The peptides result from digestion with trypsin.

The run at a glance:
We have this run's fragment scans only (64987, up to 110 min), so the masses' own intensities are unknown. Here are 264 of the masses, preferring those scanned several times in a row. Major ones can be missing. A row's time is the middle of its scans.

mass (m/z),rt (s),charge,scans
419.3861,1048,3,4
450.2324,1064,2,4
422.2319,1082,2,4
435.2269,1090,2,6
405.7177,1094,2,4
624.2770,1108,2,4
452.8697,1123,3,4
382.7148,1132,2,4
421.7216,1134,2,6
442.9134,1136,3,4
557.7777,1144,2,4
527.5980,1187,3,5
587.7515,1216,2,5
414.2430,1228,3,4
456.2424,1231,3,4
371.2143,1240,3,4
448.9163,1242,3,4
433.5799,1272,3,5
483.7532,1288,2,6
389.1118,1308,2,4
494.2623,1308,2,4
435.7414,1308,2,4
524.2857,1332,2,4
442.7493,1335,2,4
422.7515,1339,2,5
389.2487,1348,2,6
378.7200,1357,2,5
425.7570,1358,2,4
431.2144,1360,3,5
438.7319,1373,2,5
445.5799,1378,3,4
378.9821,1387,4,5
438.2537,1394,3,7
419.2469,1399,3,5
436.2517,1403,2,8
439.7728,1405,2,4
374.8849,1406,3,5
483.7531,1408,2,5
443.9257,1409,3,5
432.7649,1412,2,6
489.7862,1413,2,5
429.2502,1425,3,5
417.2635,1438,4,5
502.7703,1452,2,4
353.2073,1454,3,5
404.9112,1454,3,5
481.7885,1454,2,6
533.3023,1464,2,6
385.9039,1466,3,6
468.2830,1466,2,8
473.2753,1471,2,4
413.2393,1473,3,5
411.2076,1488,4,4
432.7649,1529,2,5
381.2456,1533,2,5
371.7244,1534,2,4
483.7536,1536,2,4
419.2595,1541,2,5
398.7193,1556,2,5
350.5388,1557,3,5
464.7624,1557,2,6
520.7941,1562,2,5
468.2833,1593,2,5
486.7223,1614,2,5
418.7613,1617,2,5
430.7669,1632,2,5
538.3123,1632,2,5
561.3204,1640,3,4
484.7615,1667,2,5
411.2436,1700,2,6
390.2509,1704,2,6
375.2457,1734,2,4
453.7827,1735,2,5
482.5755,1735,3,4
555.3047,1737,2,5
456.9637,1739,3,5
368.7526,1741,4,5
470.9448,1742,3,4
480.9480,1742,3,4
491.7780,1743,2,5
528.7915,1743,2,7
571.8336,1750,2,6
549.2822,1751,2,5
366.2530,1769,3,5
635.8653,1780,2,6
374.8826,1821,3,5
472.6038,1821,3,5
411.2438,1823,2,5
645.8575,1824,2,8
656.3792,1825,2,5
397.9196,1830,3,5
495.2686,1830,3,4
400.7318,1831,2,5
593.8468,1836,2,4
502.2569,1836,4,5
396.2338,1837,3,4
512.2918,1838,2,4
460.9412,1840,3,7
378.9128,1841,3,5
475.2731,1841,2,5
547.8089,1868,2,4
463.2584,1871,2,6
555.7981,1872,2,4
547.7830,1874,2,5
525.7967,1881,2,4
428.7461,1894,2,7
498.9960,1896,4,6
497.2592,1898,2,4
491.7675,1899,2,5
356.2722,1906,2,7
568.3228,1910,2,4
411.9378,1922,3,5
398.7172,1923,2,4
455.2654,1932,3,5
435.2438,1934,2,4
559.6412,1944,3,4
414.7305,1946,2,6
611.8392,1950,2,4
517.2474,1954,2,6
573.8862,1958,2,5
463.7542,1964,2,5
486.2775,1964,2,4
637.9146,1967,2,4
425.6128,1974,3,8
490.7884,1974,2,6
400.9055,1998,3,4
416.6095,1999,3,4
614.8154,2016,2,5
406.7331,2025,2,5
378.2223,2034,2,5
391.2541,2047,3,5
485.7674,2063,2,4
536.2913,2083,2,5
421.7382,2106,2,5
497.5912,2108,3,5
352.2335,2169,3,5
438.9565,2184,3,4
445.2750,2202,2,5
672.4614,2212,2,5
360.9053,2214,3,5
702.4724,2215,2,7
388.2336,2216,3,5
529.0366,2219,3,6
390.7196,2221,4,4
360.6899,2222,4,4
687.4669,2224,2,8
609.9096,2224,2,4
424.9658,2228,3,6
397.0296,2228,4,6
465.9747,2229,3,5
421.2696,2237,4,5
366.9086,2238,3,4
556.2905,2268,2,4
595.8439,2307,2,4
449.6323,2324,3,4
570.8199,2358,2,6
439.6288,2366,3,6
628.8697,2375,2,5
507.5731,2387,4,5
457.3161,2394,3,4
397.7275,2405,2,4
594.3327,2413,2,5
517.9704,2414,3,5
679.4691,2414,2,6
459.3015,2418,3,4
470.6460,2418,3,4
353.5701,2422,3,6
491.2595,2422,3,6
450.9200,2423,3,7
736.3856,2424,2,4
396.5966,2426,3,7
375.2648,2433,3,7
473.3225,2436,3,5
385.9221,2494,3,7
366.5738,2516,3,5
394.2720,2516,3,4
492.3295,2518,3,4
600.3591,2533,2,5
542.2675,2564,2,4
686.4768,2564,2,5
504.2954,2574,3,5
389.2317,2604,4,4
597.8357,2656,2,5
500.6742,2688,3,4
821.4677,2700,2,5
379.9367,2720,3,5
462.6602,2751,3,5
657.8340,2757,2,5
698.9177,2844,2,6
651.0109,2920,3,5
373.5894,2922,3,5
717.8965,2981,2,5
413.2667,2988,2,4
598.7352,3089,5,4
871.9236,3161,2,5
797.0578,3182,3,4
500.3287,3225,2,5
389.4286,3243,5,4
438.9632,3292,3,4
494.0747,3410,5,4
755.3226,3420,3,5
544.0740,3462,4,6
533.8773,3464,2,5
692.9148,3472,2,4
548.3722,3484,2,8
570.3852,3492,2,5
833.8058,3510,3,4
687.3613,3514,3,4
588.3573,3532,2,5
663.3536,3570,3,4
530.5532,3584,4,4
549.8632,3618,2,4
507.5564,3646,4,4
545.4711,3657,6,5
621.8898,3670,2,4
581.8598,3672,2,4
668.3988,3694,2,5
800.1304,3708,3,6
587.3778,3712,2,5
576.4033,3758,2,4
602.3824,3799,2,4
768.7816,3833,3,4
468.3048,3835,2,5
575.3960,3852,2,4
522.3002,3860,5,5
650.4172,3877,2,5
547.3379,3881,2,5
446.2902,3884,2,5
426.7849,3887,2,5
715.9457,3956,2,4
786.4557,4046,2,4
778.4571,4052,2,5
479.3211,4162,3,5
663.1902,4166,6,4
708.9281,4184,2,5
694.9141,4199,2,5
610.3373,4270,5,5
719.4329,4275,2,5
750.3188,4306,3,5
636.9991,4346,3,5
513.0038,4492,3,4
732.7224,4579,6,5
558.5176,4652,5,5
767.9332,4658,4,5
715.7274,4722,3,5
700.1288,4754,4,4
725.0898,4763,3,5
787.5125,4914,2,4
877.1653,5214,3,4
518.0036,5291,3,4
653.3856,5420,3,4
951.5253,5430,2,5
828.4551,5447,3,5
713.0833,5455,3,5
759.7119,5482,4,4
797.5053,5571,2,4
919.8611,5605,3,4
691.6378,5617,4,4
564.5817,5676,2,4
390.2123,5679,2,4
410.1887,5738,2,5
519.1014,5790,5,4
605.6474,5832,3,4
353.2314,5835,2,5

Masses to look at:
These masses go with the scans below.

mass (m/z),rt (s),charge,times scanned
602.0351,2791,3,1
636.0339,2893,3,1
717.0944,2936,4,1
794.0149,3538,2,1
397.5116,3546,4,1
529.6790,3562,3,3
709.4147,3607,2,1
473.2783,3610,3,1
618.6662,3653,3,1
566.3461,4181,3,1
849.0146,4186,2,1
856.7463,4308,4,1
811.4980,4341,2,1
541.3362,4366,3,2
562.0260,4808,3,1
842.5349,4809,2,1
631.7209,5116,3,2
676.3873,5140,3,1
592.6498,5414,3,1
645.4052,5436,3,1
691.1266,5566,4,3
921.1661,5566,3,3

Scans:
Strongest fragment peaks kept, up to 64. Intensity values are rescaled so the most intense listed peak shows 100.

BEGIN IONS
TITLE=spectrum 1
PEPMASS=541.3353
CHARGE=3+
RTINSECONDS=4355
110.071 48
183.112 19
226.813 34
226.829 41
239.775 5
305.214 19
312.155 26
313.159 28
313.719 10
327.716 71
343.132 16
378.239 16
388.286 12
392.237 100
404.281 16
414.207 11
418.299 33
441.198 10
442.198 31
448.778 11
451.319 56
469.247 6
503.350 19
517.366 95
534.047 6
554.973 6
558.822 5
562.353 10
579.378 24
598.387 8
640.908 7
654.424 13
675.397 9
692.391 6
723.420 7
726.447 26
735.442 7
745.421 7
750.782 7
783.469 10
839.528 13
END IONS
First choice: (tmtpro)-LVHELFQK(tmtpro)
Est. probability: 99%
Peak annotations:
| m/z | ion |
|---|---|
| 110.071 | Imm-H |
| 305.214 | cleaved tag |
| 327.716 | b3 2+ |
| 392.237 | b4 2+ |
| 418.299 | b1 |
| 448.778 | b5 2+ |
| 451.319 | y1 |
| 517.366 | b2 |
| 562.353 | y2-NH3 |
| 579.378 | y2 |
| 654.424 | b3 |
| 726.447 | y3 |
| 783.469 | b4 |
| 839.528 | y4 |

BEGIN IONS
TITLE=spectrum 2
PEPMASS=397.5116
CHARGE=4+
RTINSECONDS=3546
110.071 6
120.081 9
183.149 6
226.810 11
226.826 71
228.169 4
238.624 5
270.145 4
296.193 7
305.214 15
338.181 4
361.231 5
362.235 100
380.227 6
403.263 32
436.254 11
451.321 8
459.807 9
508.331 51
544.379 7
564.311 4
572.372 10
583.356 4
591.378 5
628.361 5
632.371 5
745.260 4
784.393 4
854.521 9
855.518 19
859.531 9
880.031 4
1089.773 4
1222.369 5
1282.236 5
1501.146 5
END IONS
First choice: (tmtpro)-GPIPLPTRK(tmtpro)
Est. probability: 98%
Peak annotations:
| m/z | ion |
|---|---|
| 305.214 | cleaved tag |
| 362.235 | b1 |
| 403.263 | y4 2+ |
| 451.321 | y1 |
| 459.807 | y5 2+ |
| 508.331 | y6 2+ |
| 544.379 | a3 |
| 572.372 | b3 |

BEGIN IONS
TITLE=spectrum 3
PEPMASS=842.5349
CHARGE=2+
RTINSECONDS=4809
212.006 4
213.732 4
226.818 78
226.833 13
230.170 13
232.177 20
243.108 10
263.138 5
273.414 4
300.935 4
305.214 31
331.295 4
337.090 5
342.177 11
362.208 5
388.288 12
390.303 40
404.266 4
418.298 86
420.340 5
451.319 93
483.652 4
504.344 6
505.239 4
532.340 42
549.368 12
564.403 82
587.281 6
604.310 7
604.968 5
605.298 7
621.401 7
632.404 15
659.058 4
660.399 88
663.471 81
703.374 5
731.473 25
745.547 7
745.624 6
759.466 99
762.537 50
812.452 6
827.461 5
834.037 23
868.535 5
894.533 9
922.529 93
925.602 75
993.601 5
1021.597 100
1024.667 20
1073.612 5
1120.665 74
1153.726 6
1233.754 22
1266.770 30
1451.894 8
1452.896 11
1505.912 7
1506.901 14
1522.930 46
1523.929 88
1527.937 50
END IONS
First choice: (tmtpro)-INQVYVVLK(tmtpro)
Est. probability: 99%
Peak annotations:
| m/z | ion |
|---|---|
| 243.108 | int NQ |
| 263.138 | int VY |
| 305.214 | cleaved tag |
| 342.177 | int NQV |
| 362.208 | int VYV |
| 390.303 | a1 |
| 418.298 | b1 |
| 451.319 | y1 |
| 504.344 | a2 |
| 505.239 | int NQVY |
| 532.340 | b2 |
| 564.403 | y2 |
| 632.404 | a3 |
| 660.399 | b3 |
| 663.471 | y3 |
| 731.473 | a4 |
| 759.466 | b4 |
| 762.537 | y4 |
| 894.533 | a5 |
| 922.529 | b5 |
| 925.602 | y5 |
| 993.601 | a6 |
| 1021.597 | b6 |
| 1024.667 | y6 |
| 1120.665 | b7 |
| 1233.754 | b8 |
| 1266.770 | y8 |

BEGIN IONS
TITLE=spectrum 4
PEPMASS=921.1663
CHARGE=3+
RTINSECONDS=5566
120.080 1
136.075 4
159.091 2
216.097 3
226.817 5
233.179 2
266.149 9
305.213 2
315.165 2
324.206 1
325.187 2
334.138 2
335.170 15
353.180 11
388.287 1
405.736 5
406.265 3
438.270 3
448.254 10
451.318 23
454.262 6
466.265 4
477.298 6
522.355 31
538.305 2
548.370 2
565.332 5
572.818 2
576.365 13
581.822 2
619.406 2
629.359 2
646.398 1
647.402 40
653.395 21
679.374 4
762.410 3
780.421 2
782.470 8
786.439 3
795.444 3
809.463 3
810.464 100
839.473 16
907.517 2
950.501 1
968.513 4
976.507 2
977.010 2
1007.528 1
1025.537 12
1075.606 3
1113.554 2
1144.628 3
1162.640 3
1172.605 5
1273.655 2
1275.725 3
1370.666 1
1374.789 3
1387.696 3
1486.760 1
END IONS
First choice: (tmtpro)-TAVAYPPASLVNTFGEWMAK(tmtpro)
Est. probability: 99%
Peak annotations:
| m/z | ion |
|---|---|
| 120.080 | Imm-F |
| 136.075 | Imm-Y |
| 159.091 | Imm-W |
| 216.097 | int NT |
| 266.149 | int PPA |
| 305.213 | cleaved tag |
| 315.165 | int VNT |
| 334.138 | int FGE |
| 353.180 | int PPAS |
| 406.265 | b1 |
| 451.318 | y1 |
| 466.265 | int PPASL |
| 477.298 | b2 |
| 522.355 | y2 |
| 548.370 | a3 |
| 565.332 | int PPASLV |
| 576.365 | b3 |
| 619.406 | a4 |
| 647.402 | b4 |
| 653.395 | y3 |
| 782.470 | a5 |
| 810.464 | b5 |
| 839.473 | y4 |
| 907.517 | b6 |
| 950.501 | y5-H2O |
| 968.513 | y5 |
| 976.507 | y15 2+ |
| 977.010 | y15 2+ M+1 |
| 1007.528 | y6-H2O |
| 1025.537 | y6 |
| 1075.606 | b8 |
| 1144.628 | b9-H2O |
| 1162.640 | b9 |
| 1172.605 | y7 |
| 1273.655 | y8 |
| 1275.725 | b10 |
| 1370.666 | y9-NH3 |
| 1374.789 | b11 |
| 1387.696 | y9 |
| 1486.760 | y10 |

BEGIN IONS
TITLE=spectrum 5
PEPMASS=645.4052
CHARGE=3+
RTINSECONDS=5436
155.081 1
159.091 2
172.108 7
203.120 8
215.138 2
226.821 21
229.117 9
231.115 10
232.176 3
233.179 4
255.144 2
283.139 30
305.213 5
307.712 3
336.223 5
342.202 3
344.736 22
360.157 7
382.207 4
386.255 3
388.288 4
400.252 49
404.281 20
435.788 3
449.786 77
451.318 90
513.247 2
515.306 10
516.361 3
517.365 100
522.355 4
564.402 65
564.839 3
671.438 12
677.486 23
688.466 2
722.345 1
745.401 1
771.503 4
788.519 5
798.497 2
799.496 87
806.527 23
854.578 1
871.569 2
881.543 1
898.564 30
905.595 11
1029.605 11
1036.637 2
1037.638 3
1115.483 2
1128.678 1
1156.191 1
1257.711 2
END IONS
First choice: (tmtpro)-VLPGQVMVELIK(tmtpro)
Est. probability: 99%
Peak annotations:
| m/z | ion |
|---|---|
| 155.081 | int PG |
| 203.120 | int VM-CO |
| 229.117 | int VE |
| 231.115 | int VM |
| 283.139 | int PGQ |
| 305.213 | cleaved tag |
| 342.202 | int VEL |
| 360.157 | int MVE |
| 382.207 | int PGQV |
| 404.281 | b1 |
| 451.318 | y1 |
| 513.247 | int PGQVM |
| 517.365 | b2 |
| 564.402 | y2 |
| 671.438 | b4 |
| 677.486 | y3 |
| 771.503 | a5 |
| 788.519 | y4-H2O |
| 799.496 | b5 |
| 806.527 | y4 |
| 881.543 | b6-NH3 |
| 898.564 | b6 |
| 905.595 | y5 |
| 1029.605 | b7 |
| 1036.637 | y6 |
| 1037.638 | y6 M+1 |
| 1128.678 | b8 |
| 1257.711 | b9 |

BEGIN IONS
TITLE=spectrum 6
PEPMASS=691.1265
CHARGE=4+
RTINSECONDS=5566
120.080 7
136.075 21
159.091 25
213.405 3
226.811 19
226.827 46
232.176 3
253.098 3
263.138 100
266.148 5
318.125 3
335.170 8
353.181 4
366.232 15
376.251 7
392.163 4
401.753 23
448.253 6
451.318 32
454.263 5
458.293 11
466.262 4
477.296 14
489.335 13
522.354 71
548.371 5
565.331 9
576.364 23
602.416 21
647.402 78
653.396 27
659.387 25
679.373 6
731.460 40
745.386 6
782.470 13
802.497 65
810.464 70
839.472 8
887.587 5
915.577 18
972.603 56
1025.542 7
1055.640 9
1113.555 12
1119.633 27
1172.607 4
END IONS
The same neutral mass as scan 4, at another charge and at about the same time. Shared peaks include scan 4's b4, b5, y1, y2, y3, y4, y6 and y7.
First choice: (tmtpro)-TAVAYPPASLVNTFGEWMAK(tmtpro)
Est. probability: 98%
Peak annotations:
| m/z | ion |
|---|---|
| 120.080 | Imm-F |
| 136.075 | Imm-Y |
| 159.091 | Imm-W |
| 266.148 | int PPA |
| 353.181 | int PPAS |
| 451.318 | y1 |
| 466.262 | int PPASL |
| 477.296 | b2 |
| 522.354 | y2 |
| 548.371 | a3 |
| 565.331 | int PPASLV |
| 576.364 | b3 |
| 647.402 | b4 |
| 653.396 | y3 |
| 782.470 | a5 |
| 810.464 | b5 |
| 839.472 | y4 |
| 1025.542 | y6 |
| 1172.607 | y7 |

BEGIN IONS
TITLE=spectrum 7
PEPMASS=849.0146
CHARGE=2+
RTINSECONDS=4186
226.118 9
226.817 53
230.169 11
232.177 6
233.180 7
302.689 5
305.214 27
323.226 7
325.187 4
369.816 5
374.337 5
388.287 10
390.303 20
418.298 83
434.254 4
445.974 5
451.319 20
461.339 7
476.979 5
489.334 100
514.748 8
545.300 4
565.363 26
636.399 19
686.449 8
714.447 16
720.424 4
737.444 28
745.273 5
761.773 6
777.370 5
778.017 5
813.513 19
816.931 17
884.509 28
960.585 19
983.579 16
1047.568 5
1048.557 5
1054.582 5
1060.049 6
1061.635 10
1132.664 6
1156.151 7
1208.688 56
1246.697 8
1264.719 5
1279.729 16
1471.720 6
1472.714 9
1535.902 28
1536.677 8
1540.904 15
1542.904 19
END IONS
First choice: (tmtpro)-LAPQVFTANK(tmtpro)
Est. probability: 99%
Peak annotations:
| m/z | ion |
|---|---|
| 226.118 | int PQ |
| 305.214 | cleaved tag |
| 325.187 | int PQV |
| 390.303 | a1 |
| 418.298 | b1 |
| 434.254 | y5-NH3 2+ |
| 451.319 | y1 |
| 461.339 | a2 |
| 489.334 | b2 |
| 565.363 | y2 |
| 636.399 | y3 |
| 686.449 | a4 |
| 714.447 | b4 |
| 720.424 | y4-NH3 |
| 737.444 | y4 |
| 813.513 | b5 |
| 884.509 | y5 |
| 960.585 | b6 |
| 983.579 | y6 |
| 1061.635 | b7 |
| 1132.664 | b8 |
| 1208.688 | y8 |
| 1246.697 | b9 |
| 1279.729 | y9 |

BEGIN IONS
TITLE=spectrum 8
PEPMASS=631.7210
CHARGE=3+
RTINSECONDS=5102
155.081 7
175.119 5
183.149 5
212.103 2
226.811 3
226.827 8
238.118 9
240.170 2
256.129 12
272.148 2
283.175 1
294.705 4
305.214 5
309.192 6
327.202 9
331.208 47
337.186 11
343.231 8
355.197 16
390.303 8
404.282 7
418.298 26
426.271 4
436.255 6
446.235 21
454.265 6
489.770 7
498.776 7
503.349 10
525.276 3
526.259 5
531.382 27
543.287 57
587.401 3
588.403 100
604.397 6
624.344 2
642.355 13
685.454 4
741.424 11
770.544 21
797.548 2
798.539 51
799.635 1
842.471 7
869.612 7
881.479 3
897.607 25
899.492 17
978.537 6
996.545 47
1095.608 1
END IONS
First choice: (tmtpro)-LLGPIVPGTVVPN(deam)GVR
Est. probability: 99%
Peak annotations:
| m/z | ion |
|---|---|
| 155.081 | int GP |
| 175.119 | y1 |
| 238.118 | int PGT-H2O |
| 256.129 | int PGT |
| 272.148 | y5 2+ |
| 305.214 | cleaved tag |
| 331.208 | y3 |
| 355.197 | int VPGT |
| 390.303 | a1 |
| 418.298 | b1 |
| 446.235 | y4 |
| 454.265 | int PGTVV |
| 489.770 | y10-H2O 2+ |
| 498.776 | y10 2+ |
| 526.259 | y5-NH3 |
| 531.382 | b2 |
| 543.287 | y5 |
| 588.403 | b3 |
| 642.355 | y6 |
| 685.454 | b4 |
| 741.424 | y7 |
| 770.544 | a5 |
| 798.539 | b5 |
| 842.471 | y8 |
| 869.612 | a6 |
| 881.479 | y9-H2O |
| 897.607 | b6 |
| 899.492 | y9 |
| 978.537 | y10-H2O |
| 996.545 | y10 |
| 1095.608 | y11 |

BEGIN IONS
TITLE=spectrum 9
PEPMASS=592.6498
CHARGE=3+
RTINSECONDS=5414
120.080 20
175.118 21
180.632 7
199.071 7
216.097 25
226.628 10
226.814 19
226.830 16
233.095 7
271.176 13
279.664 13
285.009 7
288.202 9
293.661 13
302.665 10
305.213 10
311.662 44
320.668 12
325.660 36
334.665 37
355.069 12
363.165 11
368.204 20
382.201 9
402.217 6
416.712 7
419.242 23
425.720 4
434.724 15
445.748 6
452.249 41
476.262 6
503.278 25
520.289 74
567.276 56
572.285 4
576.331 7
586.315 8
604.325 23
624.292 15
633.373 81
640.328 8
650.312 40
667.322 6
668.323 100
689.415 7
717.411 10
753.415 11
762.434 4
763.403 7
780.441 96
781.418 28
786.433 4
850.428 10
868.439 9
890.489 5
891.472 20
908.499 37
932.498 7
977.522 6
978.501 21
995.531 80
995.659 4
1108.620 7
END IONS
First choice: (tmtpro)-M(ox)DTISQFLTMIR
Est. probability: 99%
Peak annotations:
| m/z | ion |
|---|---|
| 120.080 | Imm-F |
| 175.118 | y1 |
| 216.097 | int SQ |
| 233.095 | int TM |
| 271.176 | y2-NH3 |
| 288.202 | y2 |
| 305.213 | cleaved tag |
| 363.165 | int SQF |
| 402.217 | y3-NH3 |
| 419.242 | y3 |
| 445.748 | y7-H2O 2+ |
| 452.249 | b1 |
| 503.278 | b2-CH4SO |
| 520.289 | y4 |
| 567.276 | b2 |
| 604.325 | b3-CH4SO |
| 633.373 | y5 |
| 640.328 | a3 |
| 650.312 | b3-H2O |
| 668.323 | b3 |
| 717.411 | b4-CH4SO |
| 762.434 | y6-H2O |
| 763.403 | b4-H2O |
| 780.441 | y6 |
| 850.428 | b5-H2O |
| 868.439 | b5 |
| 890.489 | y7-H2O |
| 891.472 | y7-NH3 |
| 908.499 | y7 |
| 932.498 | b6-CH4SO |
| 977.522 | y8-H2O |
| 995.531 | y8 |
| 1108.620 | y9 |

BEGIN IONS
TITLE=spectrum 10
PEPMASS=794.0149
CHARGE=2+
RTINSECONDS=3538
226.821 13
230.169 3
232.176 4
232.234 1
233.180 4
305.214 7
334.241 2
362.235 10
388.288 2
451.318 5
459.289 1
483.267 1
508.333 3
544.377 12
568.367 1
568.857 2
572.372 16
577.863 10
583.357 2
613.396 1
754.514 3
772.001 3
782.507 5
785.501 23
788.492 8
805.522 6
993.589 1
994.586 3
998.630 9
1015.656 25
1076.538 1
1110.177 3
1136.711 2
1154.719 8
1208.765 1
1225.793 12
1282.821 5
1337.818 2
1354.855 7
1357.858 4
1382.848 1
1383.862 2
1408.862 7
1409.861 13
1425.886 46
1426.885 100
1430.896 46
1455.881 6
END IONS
Same neutral mass as scan 2, at another charge and at about the same time. Recurring here: scan 2's b1, b3, y1 and y6 2+.
First choice: (tmtpro)-GPIPLPTRK(tmtpro)
Est. probability: 98%
Peak annotations:
| m/z | ion |
|---|---|
| 305.214 | cleaved tag |
| 334.241 | a1 |
| 362.235 | b1 |
| 451.318 | y1 |
| 459.289 | b2 |
| 508.333 | y6 2+ |
| 544.377 | a3 |
| 568.857 | b8 2+ |
| 572.372 | b3 |
| 613.396 | y8 2+ |
| 754.514 | a5 |
| 782.507 | b5 |
| 785.501 | precursor-NH3 2+ |
| 788.492 | y4-NH3 |
| 805.522 | y4 |
| 998.630 | y6-NH3 |
| 1015.656 | y6 |
| 1136.711 | b8 |
| 1208.765 | y8-NH3 |
| 1225.793 | y8 |

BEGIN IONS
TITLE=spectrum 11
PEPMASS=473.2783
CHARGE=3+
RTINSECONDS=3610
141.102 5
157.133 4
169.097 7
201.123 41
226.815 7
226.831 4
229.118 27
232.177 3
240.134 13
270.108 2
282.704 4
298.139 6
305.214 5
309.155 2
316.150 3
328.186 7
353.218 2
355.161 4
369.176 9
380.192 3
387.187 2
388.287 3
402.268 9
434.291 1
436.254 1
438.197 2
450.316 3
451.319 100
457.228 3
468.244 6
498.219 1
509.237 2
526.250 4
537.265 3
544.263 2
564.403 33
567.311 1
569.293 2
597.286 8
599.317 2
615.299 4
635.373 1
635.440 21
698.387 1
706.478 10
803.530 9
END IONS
First choice: DLVESAPAALK(tmtpro)
Est. probability: 99%
Peak annotations:
| m/z | ion |
|---|---|
| 141.102 | int AP-CO |
| 169.097 | int AP |
| 201.123 | a2 |
| 229.118 | b2 |
| 240.134 | int APA |
| 282.704 | y2 2+ |
| 298.139 | int VES-H2O |
| 305.214 | cleaved tag |
| 316.150 | int VES |
| 328.186 | b3 |
| 353.218 | int PAAL |
| 387.187 | int VESA |
| 402.268 | y5 2+ |
| 434.291 | y1-NH3 |
| 451.319 | y1 |
| 457.228 | b4 |
| 526.250 | b5-H2O |
| 544.263 | b5 |
| 564.403 | y2 |
| 597.286 | b6-H2O |
| 615.299 | b6 |
| 635.440 | y3 |
| 706.478 | y4 |
| 803.530 | y5 |

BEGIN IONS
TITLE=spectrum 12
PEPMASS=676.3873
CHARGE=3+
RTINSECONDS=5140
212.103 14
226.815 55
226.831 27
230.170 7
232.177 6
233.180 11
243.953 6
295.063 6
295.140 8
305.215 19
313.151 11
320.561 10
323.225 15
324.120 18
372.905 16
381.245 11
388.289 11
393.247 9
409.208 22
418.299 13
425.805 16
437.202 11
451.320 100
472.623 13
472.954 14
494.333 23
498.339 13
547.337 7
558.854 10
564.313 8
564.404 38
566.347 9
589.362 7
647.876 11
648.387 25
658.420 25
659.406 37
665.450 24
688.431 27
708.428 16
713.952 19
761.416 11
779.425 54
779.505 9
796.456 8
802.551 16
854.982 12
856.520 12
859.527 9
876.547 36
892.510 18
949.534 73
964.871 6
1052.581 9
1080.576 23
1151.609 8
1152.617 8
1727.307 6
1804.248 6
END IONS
First choice: (tmtpro)-IETMLGMAPNTLK(tmtpro)
Est. probability: 99%
Peak annotations:
| m/z | ion |
|---|---|
| 212.103 | int PN |
| 295.140 | int PNT-H2O |
| 305.215 | cleaved tag |
| 313.151 | int PNT |
| 381.245 | y4-H2O 2+ |
| 418.299 | b1 |
| 451.320 | y1 |
| 547.337 | b2 |
| 564.404 | y2 |
| 648.387 | b3 |
| 665.450 | y3 |
| 761.416 | b4-H2O |
| 779.425 | b4 |
| 859.527 | y5-NH3 |
| 876.547 | y5 |
| 892.510 | b5 |
| 949.534 | b6 |
| 1052.581 | a7 |
| 1080.576 | b7 |
| 1151.609 | b8 |
| 1152.617 | b8 M+1 |

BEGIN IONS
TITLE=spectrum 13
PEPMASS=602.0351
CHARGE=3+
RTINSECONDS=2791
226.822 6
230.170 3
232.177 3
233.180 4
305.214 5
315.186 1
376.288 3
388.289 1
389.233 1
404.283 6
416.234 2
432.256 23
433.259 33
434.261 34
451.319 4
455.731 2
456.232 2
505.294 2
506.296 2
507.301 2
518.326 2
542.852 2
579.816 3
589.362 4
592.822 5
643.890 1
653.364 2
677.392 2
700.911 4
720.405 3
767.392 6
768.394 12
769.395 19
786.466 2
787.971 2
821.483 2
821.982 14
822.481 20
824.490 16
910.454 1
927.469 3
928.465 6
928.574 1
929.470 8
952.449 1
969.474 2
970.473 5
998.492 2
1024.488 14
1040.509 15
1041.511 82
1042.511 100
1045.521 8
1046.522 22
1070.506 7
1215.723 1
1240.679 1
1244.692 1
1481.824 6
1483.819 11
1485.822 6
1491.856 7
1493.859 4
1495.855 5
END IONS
First choice: (tmtpro)-VNAMSGGK(tmtpro)K(tmtpro)
Est. probability: 90%
Peak annotations:
| m/z | ion |
|---|---|
| 305.214 | cleaved tag |
| 376.288 | a1 |
| 404.283 | b1 |
| 451.319 | y1 |
| 518.326 | b2 |
| 542.852 | y5 2+ |
| 589.362 | b3 |
| 643.890 | y7 2+ |
| 677.392 | b8 2+ |
| 700.911 | y8 2+ |
| 720.405 | b4 |

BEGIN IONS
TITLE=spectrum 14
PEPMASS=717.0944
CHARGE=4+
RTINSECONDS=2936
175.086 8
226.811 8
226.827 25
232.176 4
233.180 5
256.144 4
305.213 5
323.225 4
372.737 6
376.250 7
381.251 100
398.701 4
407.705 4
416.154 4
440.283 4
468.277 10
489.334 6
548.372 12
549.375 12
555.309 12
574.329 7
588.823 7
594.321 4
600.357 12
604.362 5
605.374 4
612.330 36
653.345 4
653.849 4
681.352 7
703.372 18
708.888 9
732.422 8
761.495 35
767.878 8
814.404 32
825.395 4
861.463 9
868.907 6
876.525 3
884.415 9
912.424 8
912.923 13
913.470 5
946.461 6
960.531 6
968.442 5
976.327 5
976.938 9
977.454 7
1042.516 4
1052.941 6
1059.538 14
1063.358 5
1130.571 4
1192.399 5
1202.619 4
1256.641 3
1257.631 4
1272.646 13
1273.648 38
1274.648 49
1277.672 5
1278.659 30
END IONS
First choice: (tmtpro)-YSGW(ox)VESSDNDEHYDPGK(tmtpro)R
Est. probability: 90%
Peak annotations:
| m/z | ion |
|---|---|
| 305.213 | cleaved tag |
| 372.737 | y4-NH3 2+ |
| 381.251 | y4 2+ |
| 416.154 | int HYD |
| 440.283 | a1 |
| 468.277 | b1 |
| 555.309 | b2 |
| 588.823 | y7 2+ |
| 594.321 | b3-H2O |
| 612.330 | b3 |
| 653.345 | y8 2+ |
| 653.849 | y8 2+ M+1 |
| 761.495 | y4 |
| 767.878 | y10 2+ |
| 814.404 | b4 |
| 825.395 | y11 2+ |
| 868.907 | y12 2+ |
| 876.525 | y5 |
| 912.424 | y13 2+ |
| 912.923 | y13 2+ M+1 |
| 913.470 | b5 |
| 968.442 | y14-NH3 2+ |
| 976.938 | y14 2+ |
| 1042.516 | b6 |
| 1052.941 | b15 2+ |

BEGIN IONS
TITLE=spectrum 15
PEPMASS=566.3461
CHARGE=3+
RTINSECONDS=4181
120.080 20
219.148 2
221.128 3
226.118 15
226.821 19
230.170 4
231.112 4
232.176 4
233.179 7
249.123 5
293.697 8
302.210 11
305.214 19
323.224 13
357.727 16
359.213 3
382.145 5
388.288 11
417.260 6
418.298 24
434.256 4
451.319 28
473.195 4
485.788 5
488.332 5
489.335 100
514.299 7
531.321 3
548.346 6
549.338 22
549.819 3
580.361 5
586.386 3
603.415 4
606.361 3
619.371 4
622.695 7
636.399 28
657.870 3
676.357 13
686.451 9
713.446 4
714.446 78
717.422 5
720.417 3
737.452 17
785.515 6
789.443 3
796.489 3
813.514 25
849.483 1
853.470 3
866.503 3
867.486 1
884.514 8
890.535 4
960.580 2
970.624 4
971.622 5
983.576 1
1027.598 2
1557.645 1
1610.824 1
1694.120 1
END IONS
Same neutral mass as scan 7, at another charge and at about the same time. Shared peaks include that scan's b4, b5, b6, y1, y3, y4, y5 and y6.
First choice: (tmtpro)-LAPQVFTANK(tmtpro)
Est. probability: 99%
Peak annotations:
| m/z | ion |
|---|---|
| 120.080 | Imm-F |
| 221.128 | int FT-CO |
| 226.118 | int PQ |
| 231.112 | int FT-H2O |
| 249.123 | int FT |
| 305.214 | cleaved tag |
| 418.298 | b1 |
| 451.319 | y1 |
| 489.335 | b2 |
| 586.386 | b3 |
| 619.371 | y3-NH3 |
| 636.399 | y3 |
| 686.451 | a4 |
| 714.446 | b4 |
| 720.417 | y4-NH3 |
| 737.452 | y4 |
| 785.515 | a5 |
| 796.489 | b5-NH3 |
| 813.514 | b5 |
| 866.503 | y5-H2O |
| 867.486 | y5-NH3 |
| 884.514 | y5 |
| 960.580 | b6 |
| 983.576 | y6 |

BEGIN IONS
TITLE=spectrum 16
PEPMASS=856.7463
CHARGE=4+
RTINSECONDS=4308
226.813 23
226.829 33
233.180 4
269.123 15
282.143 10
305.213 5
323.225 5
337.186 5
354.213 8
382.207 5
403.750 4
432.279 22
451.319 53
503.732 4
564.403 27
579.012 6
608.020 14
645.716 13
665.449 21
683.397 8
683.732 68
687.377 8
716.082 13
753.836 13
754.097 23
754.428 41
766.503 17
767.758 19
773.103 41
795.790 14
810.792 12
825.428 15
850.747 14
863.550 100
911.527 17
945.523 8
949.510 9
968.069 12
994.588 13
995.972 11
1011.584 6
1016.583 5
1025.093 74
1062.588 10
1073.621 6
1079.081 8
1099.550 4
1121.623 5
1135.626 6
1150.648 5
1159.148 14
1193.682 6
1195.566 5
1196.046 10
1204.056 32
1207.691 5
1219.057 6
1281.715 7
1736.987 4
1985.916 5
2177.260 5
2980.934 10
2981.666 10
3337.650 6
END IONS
First choice: (tmtpro)-K(tmtpro)DK(tmtpro)YGTESLNPNGLMPTTLK(tmtpro)
Est. probability: 99%
Peak annotations:
| m/z | ion |
|---|---|
| 269.123 | int PNG |
| 305.213 | cleaved tag |
| 382.207 | int PNGL |
| 432.279 | y5 2+ |
| 451.319 | y1 |
| 564.403 | y2 |
| 579.012 | b7 3+ |
| 608.020 | b8 3+ |
| 645.716 | b9 3+ |
| 665.449 | y3 |
| 683.732 | b10 3+ |
| 716.082 | b11 3+ |
| 754.097 | b12 3+ |
| 754.428 | b12 3+ M+1 |
| 766.503 | y4 |
| 773.103 | b13 3+ |
| 810.792 | b14 3+ |
| 863.550 | y5 |
| 911.527 | b8 2+ |
| 968.069 | b9 2+ |
| 994.588 | y6 |
| 1016.583 | b10-NH3 2+ |
| 1025.093 | b10 2+ |
| 1073.621 | b11 2+ |
| 1159.148 | b13 2+ |

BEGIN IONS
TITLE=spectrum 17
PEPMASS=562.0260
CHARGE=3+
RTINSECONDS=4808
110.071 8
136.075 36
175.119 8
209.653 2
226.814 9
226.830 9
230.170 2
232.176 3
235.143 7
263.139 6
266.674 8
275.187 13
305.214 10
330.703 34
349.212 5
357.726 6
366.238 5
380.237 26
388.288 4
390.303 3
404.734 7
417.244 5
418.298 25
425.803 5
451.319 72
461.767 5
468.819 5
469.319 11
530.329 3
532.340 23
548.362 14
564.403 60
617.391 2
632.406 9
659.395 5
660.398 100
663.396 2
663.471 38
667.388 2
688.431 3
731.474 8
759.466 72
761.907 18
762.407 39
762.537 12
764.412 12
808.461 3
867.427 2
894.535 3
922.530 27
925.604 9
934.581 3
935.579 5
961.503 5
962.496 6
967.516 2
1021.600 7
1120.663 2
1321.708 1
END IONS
The same neutral mass as scan 3, in a different charge state and at about the same time. The peaks in common include that scan's b5, b6, b7, y1, y2, y3, y4 and y5.
First choice: (tmtpro)-INQVYVVLK(tmtpro)
Est. probability: 99%
Peak annotations:
| m/z | ion |
|---|---|
| 136.075 | Imm-Y |
| 235.143 | int VY-CO |
| 263.139 | int VY |
| 305.214 | cleaved tag |
| 390.303 | a1 |
| 418.298 | b1 |
| 451.319 | y1 |
| 532.340 | b2 |
| 564.403 | y2 |
| 632.406 | a3 |
| 660.398 | b3 |
| 663.471 | y3 |
| 731.474 | a4 |
| 759.466 | b4 |
| 762.537 | y4 |
| 894.535 | a5 |
| 922.530 | b5 |
| 925.604 | y5 |
| 1021.600 | b6 |
| 1120.663 | b7 |

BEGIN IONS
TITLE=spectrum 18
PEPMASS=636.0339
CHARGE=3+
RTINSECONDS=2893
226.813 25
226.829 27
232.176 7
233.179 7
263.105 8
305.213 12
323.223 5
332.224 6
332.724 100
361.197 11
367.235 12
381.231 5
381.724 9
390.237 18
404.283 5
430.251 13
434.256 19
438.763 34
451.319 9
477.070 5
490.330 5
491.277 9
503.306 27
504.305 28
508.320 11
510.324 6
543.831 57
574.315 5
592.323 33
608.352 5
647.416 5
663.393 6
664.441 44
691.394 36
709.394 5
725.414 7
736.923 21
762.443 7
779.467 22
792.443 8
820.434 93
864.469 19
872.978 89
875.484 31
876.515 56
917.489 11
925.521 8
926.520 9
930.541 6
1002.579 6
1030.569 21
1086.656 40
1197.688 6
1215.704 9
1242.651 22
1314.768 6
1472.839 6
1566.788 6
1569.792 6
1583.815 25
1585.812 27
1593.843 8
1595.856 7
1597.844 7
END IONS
First choice: (tmtpro)-EGTVEPLPN(deam)GK(tmtpro)R
Est. probability: 99%
Peak annotations:
| m/z | ion |
|---|---|
| 305.213 | cleaved tag |
| 332.724 | y3 2+ |
| 381.724 | y4-NH3 2+ |
| 390.237 | y4 2+ |
| 430.251 | y5-NH3 2+ |
| 434.256 | b1 |
| 438.763 | y5 2+ |
| 490.330 | int GK(tmtpro) |
| 491.277 | b2 |
| 543.831 | y7 2+ |
| 574.315 | b3-H2O |
| 592.323 | b3 |
| 608.352 | y8 2+ |
| 647.416 | y3-NH3 |
| 664.441 | y3 |
| 691.394 | b4 |
| 736.923 | y11 2+ |
| 762.443 | y4-NH3 |
| 779.467 | y4 |
| 792.443 | a5 |
| 820.434 | b5 |
| 876.515 | y5 |
| 917.489 | b6 |
| 1002.579 | a7 |
| 1030.569 | b7 |
| 1086.656 | y7 |
| 1197.688 | y8-H2O |
| 1215.704 | y8 |
| 1242.651 | b9 |
| 1314.768 | y9 |
| 1472.839 | y11 |

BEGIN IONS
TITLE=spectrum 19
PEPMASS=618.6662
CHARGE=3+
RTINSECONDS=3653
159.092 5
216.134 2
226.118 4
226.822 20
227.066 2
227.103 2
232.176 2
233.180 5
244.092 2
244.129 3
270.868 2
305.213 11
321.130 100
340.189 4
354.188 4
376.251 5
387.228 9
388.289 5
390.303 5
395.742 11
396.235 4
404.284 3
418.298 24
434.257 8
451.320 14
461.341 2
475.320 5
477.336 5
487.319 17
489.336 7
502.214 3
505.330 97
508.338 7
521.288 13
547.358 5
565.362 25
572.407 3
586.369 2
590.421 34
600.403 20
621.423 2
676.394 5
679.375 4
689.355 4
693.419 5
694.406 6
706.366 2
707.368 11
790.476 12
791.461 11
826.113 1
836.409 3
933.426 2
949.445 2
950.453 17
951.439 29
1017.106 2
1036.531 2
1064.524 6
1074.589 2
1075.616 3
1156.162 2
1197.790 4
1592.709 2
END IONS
First choice: (tmtpro)-ESWQ(deam)DLPQNK(tmtpro)
Est. probability: 99%
Peak annotations:
| m/z | ion |
|---|---|
| 159.092 | Imm-W |
| 305.213 | cleaved tag |
| 387.228 | y4-NH3 2+ |
| 395.742 | y4 2+ |
| 434.257 | b1 |
| 451.320 | y1 |
| 521.288 | b2 |
| 565.362 | y2 |
| 676.394 | y3-NH3 |
| 679.375 | a3 |
| 689.355 | b3-H2O |
| 693.419 | y3 |
| 707.368 | b3 |
| 790.476 | y4 |
| 836.409 | b4 |
| 933.426 | b5-H2O |
| 951.439 | b5 |
| 1036.531 | a6 |
| 1064.524 | b6 |

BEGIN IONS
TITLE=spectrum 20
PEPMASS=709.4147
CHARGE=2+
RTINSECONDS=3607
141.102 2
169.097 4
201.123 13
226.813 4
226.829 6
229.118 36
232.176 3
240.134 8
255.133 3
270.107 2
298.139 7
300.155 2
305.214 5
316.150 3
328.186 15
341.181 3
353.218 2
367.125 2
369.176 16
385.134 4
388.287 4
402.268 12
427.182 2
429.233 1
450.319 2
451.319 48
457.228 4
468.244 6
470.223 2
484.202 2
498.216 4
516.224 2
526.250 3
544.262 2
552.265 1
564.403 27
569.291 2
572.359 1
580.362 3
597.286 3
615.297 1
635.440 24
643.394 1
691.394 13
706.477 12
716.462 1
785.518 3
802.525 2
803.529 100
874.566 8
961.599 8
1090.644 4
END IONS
Same neutral mass as scan 11, in a different charge state and at about the same time. The peaks in common include that scan's b5, b6, y1, y2, y3, y4, y5 and y5 2+.
First choice: DLVESAPAALK(tmtpro)
Est. probability: 99%
Peak annotations:
| m/z | ion |
|---|---|
| 141.102 | int AP-CO |
| 169.097 | int AP |
| 201.123 | a2 |
| 229.118 | b2 |
| 240.134 | int APA |
| 298.139 | int VES-H2O |
| 305.214 | cleaved tag |
| 316.150 | int VES |
| 328.186 | b3 |
| 353.218 | int PAAL |
| 402.268 | y5 2+ |
| 429.233 | a4 |
| 451.319 | y1 |
| 457.228 | b4 |
| 526.250 | b5-H2O |
| 544.262 | b5 |
| 564.403 | y2 |
| 597.286 | b6-H2O |
| 615.297 | b6 |
| 635.440 | y3 |
| 706.477 | y4 |
| 803.529 | y5 |
| 874.566 | y6 |
| 961.599 | y7 |
| 1090.644 | y8 |

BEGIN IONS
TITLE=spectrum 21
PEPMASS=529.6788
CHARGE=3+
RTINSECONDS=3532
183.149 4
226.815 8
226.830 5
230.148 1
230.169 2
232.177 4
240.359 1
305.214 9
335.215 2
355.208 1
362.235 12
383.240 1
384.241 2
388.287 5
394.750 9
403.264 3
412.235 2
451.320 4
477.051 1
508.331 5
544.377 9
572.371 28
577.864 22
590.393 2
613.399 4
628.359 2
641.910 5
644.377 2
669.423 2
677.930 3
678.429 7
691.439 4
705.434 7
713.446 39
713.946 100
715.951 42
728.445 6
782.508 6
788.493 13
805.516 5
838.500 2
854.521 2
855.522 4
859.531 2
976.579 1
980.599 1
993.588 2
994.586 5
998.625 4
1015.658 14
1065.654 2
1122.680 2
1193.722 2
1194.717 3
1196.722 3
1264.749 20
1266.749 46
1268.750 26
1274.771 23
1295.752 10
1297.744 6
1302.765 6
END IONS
Same neutral mass as scan 10, in a different charge state and at about the same time. The peaks in common include that scan's b1, b3, b5, y1, y4, y6, y6 2+ and y8 2+.
First choice: (tmtpro)-GPIPLPTRK(tmtpro)
Est. probability: 99%
Peak annotations:
| m/z | ion |
|---|---|
| 305.214 | cleaved tag |
| 355.208 | int PTR |
| 362.235 | b1 |
| 394.750 | y4-NH3 2+ |
| 403.264 | y4 2+ |
| 451.320 | y1 |
| 508.331 | y6 2+ |
| 544.377 | a3 |
| 572.371 | b3 |
| 590.393 | y2-NH3 |
| 613.399 | y8 2+ |
| 669.423 | b4 |
| 691.439 | y3-NH3 |
| 782.508 | b5 |
| 788.493 | y4-NH3 |
| 805.516 | y4 |
| 980.599 | b7 |
| 998.625 | y6-NH3 |
| 1015.658 | y6 |

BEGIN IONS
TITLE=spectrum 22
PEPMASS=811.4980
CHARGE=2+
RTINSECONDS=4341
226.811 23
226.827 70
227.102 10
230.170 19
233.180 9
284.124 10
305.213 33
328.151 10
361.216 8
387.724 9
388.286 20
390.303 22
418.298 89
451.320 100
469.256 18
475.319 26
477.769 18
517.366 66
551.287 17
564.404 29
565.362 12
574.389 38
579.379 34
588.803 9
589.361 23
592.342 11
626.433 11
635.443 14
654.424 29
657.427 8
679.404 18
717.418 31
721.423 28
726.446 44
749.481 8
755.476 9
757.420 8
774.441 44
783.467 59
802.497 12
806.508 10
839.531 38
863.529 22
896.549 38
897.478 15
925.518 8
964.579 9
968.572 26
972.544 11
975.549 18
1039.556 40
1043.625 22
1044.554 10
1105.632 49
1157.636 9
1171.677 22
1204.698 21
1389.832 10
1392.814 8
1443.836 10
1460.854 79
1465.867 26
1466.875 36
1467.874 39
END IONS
Same neutral mass as scan 1, in a different charge state and at about the same time. The peaks in common include scan 1's b1, b2, b3, b4, y1, y2, y3 and y4.
First choice: (tmtpro)-LVHELFQK(tmtpro)
Est. probability: 99%
Peak annotations:
| m/z | ion |
|---|---|
| 305.213 | cleaved tag |
| 390.303 | a1 |
| 418.298 | b1 |
| 451.320 | y1 |
| 517.366 | b2 |
| 579.379 | y2 |
| 626.433 | a3 |
| 654.424 | b3 |
| 726.446 | y3 |
| 755.476 | a4 |
| 783.467 | b4 |
| 802.497 | precursor-H2O 2+ |
| 839.531 | y4 |
| 896.549 | b5 |
| 968.572 | y5 |
| 1043.625 | b6 |
| 1105.632 | y6 |
| 1171.677 | b7 |
| 1204.698 | y7 |
Probable second peptide in the scan: (tmtpro)-IGVM(ox)FGNPETTTGGNALK(tmtpro), 3+, precursor 811.11. Ions: b2 475.319, y2 564.404, b3 574.389, y3 635.443, b4 721.423, y4 749.481, y5 806.508, y6 863.529, b6 925.518, y7 964.579, b7 1039.556

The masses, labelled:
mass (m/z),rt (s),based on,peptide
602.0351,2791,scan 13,(tmtpro)-VNAMSGGK(tmtpro)K(tmtpro)
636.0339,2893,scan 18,(tmtpro)-EGTVEPLPN(deam)GK(tmtpro)R
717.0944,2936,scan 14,(tmtpro)-YSGW(ox)VESSDNDEHYDPGK(tmtpro)R
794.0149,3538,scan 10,(tmtpro)-GPIPLPTRK(tmtpro)
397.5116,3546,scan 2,(tmtpro)-GPIPLPTRK(tmtpro)
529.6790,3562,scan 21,(tmtpro)-GPIPLPTRK(tmtpro)
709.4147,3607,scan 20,DLVESAPAALK(tmtpro)
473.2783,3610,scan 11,DLVESAPAALK(tmtpro)
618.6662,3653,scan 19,(tmtpro)-ESWQ(deam)DLPQNK(tmtpro)
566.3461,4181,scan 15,(tmtpro)-LAPQVFTANK(tmtpro)
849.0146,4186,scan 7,(tmtpro)-LAPQVFTANK(tmtpro)
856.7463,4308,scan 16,(tmtpro)-K(tmtpro)DK(tmtpro)YGTESLNPNGLMPTTLK(tmtpro)
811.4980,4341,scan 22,(tmtpro)-LVHELFQK(tmtpro)
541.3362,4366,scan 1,(tmtpro)-LVHELFQK(tmtpro)
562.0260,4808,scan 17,(tmtpro)-INQVYVVLK(tmtpro)
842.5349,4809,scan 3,(tmtpro)-INQVYVVLK(tmtpro)
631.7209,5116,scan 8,(tmtpro)-LLGPIVPGTVVPN(deam)GVR
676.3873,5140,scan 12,(tmtpro)-IETMLGMAPNTLK(tmtpro)
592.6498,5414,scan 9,(tmtpro)-M(ox)DTISQFLTMIR
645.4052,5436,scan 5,(tmtpro)-VLPGQVMVELIK(tmtpro)
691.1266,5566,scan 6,(tmtpro)-TAVAYPPASLVNTFGEWMAK(tmtpro)
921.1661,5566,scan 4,(tmtpro)-TAVAYPPASLVNTFGEWMAK(tmtpro)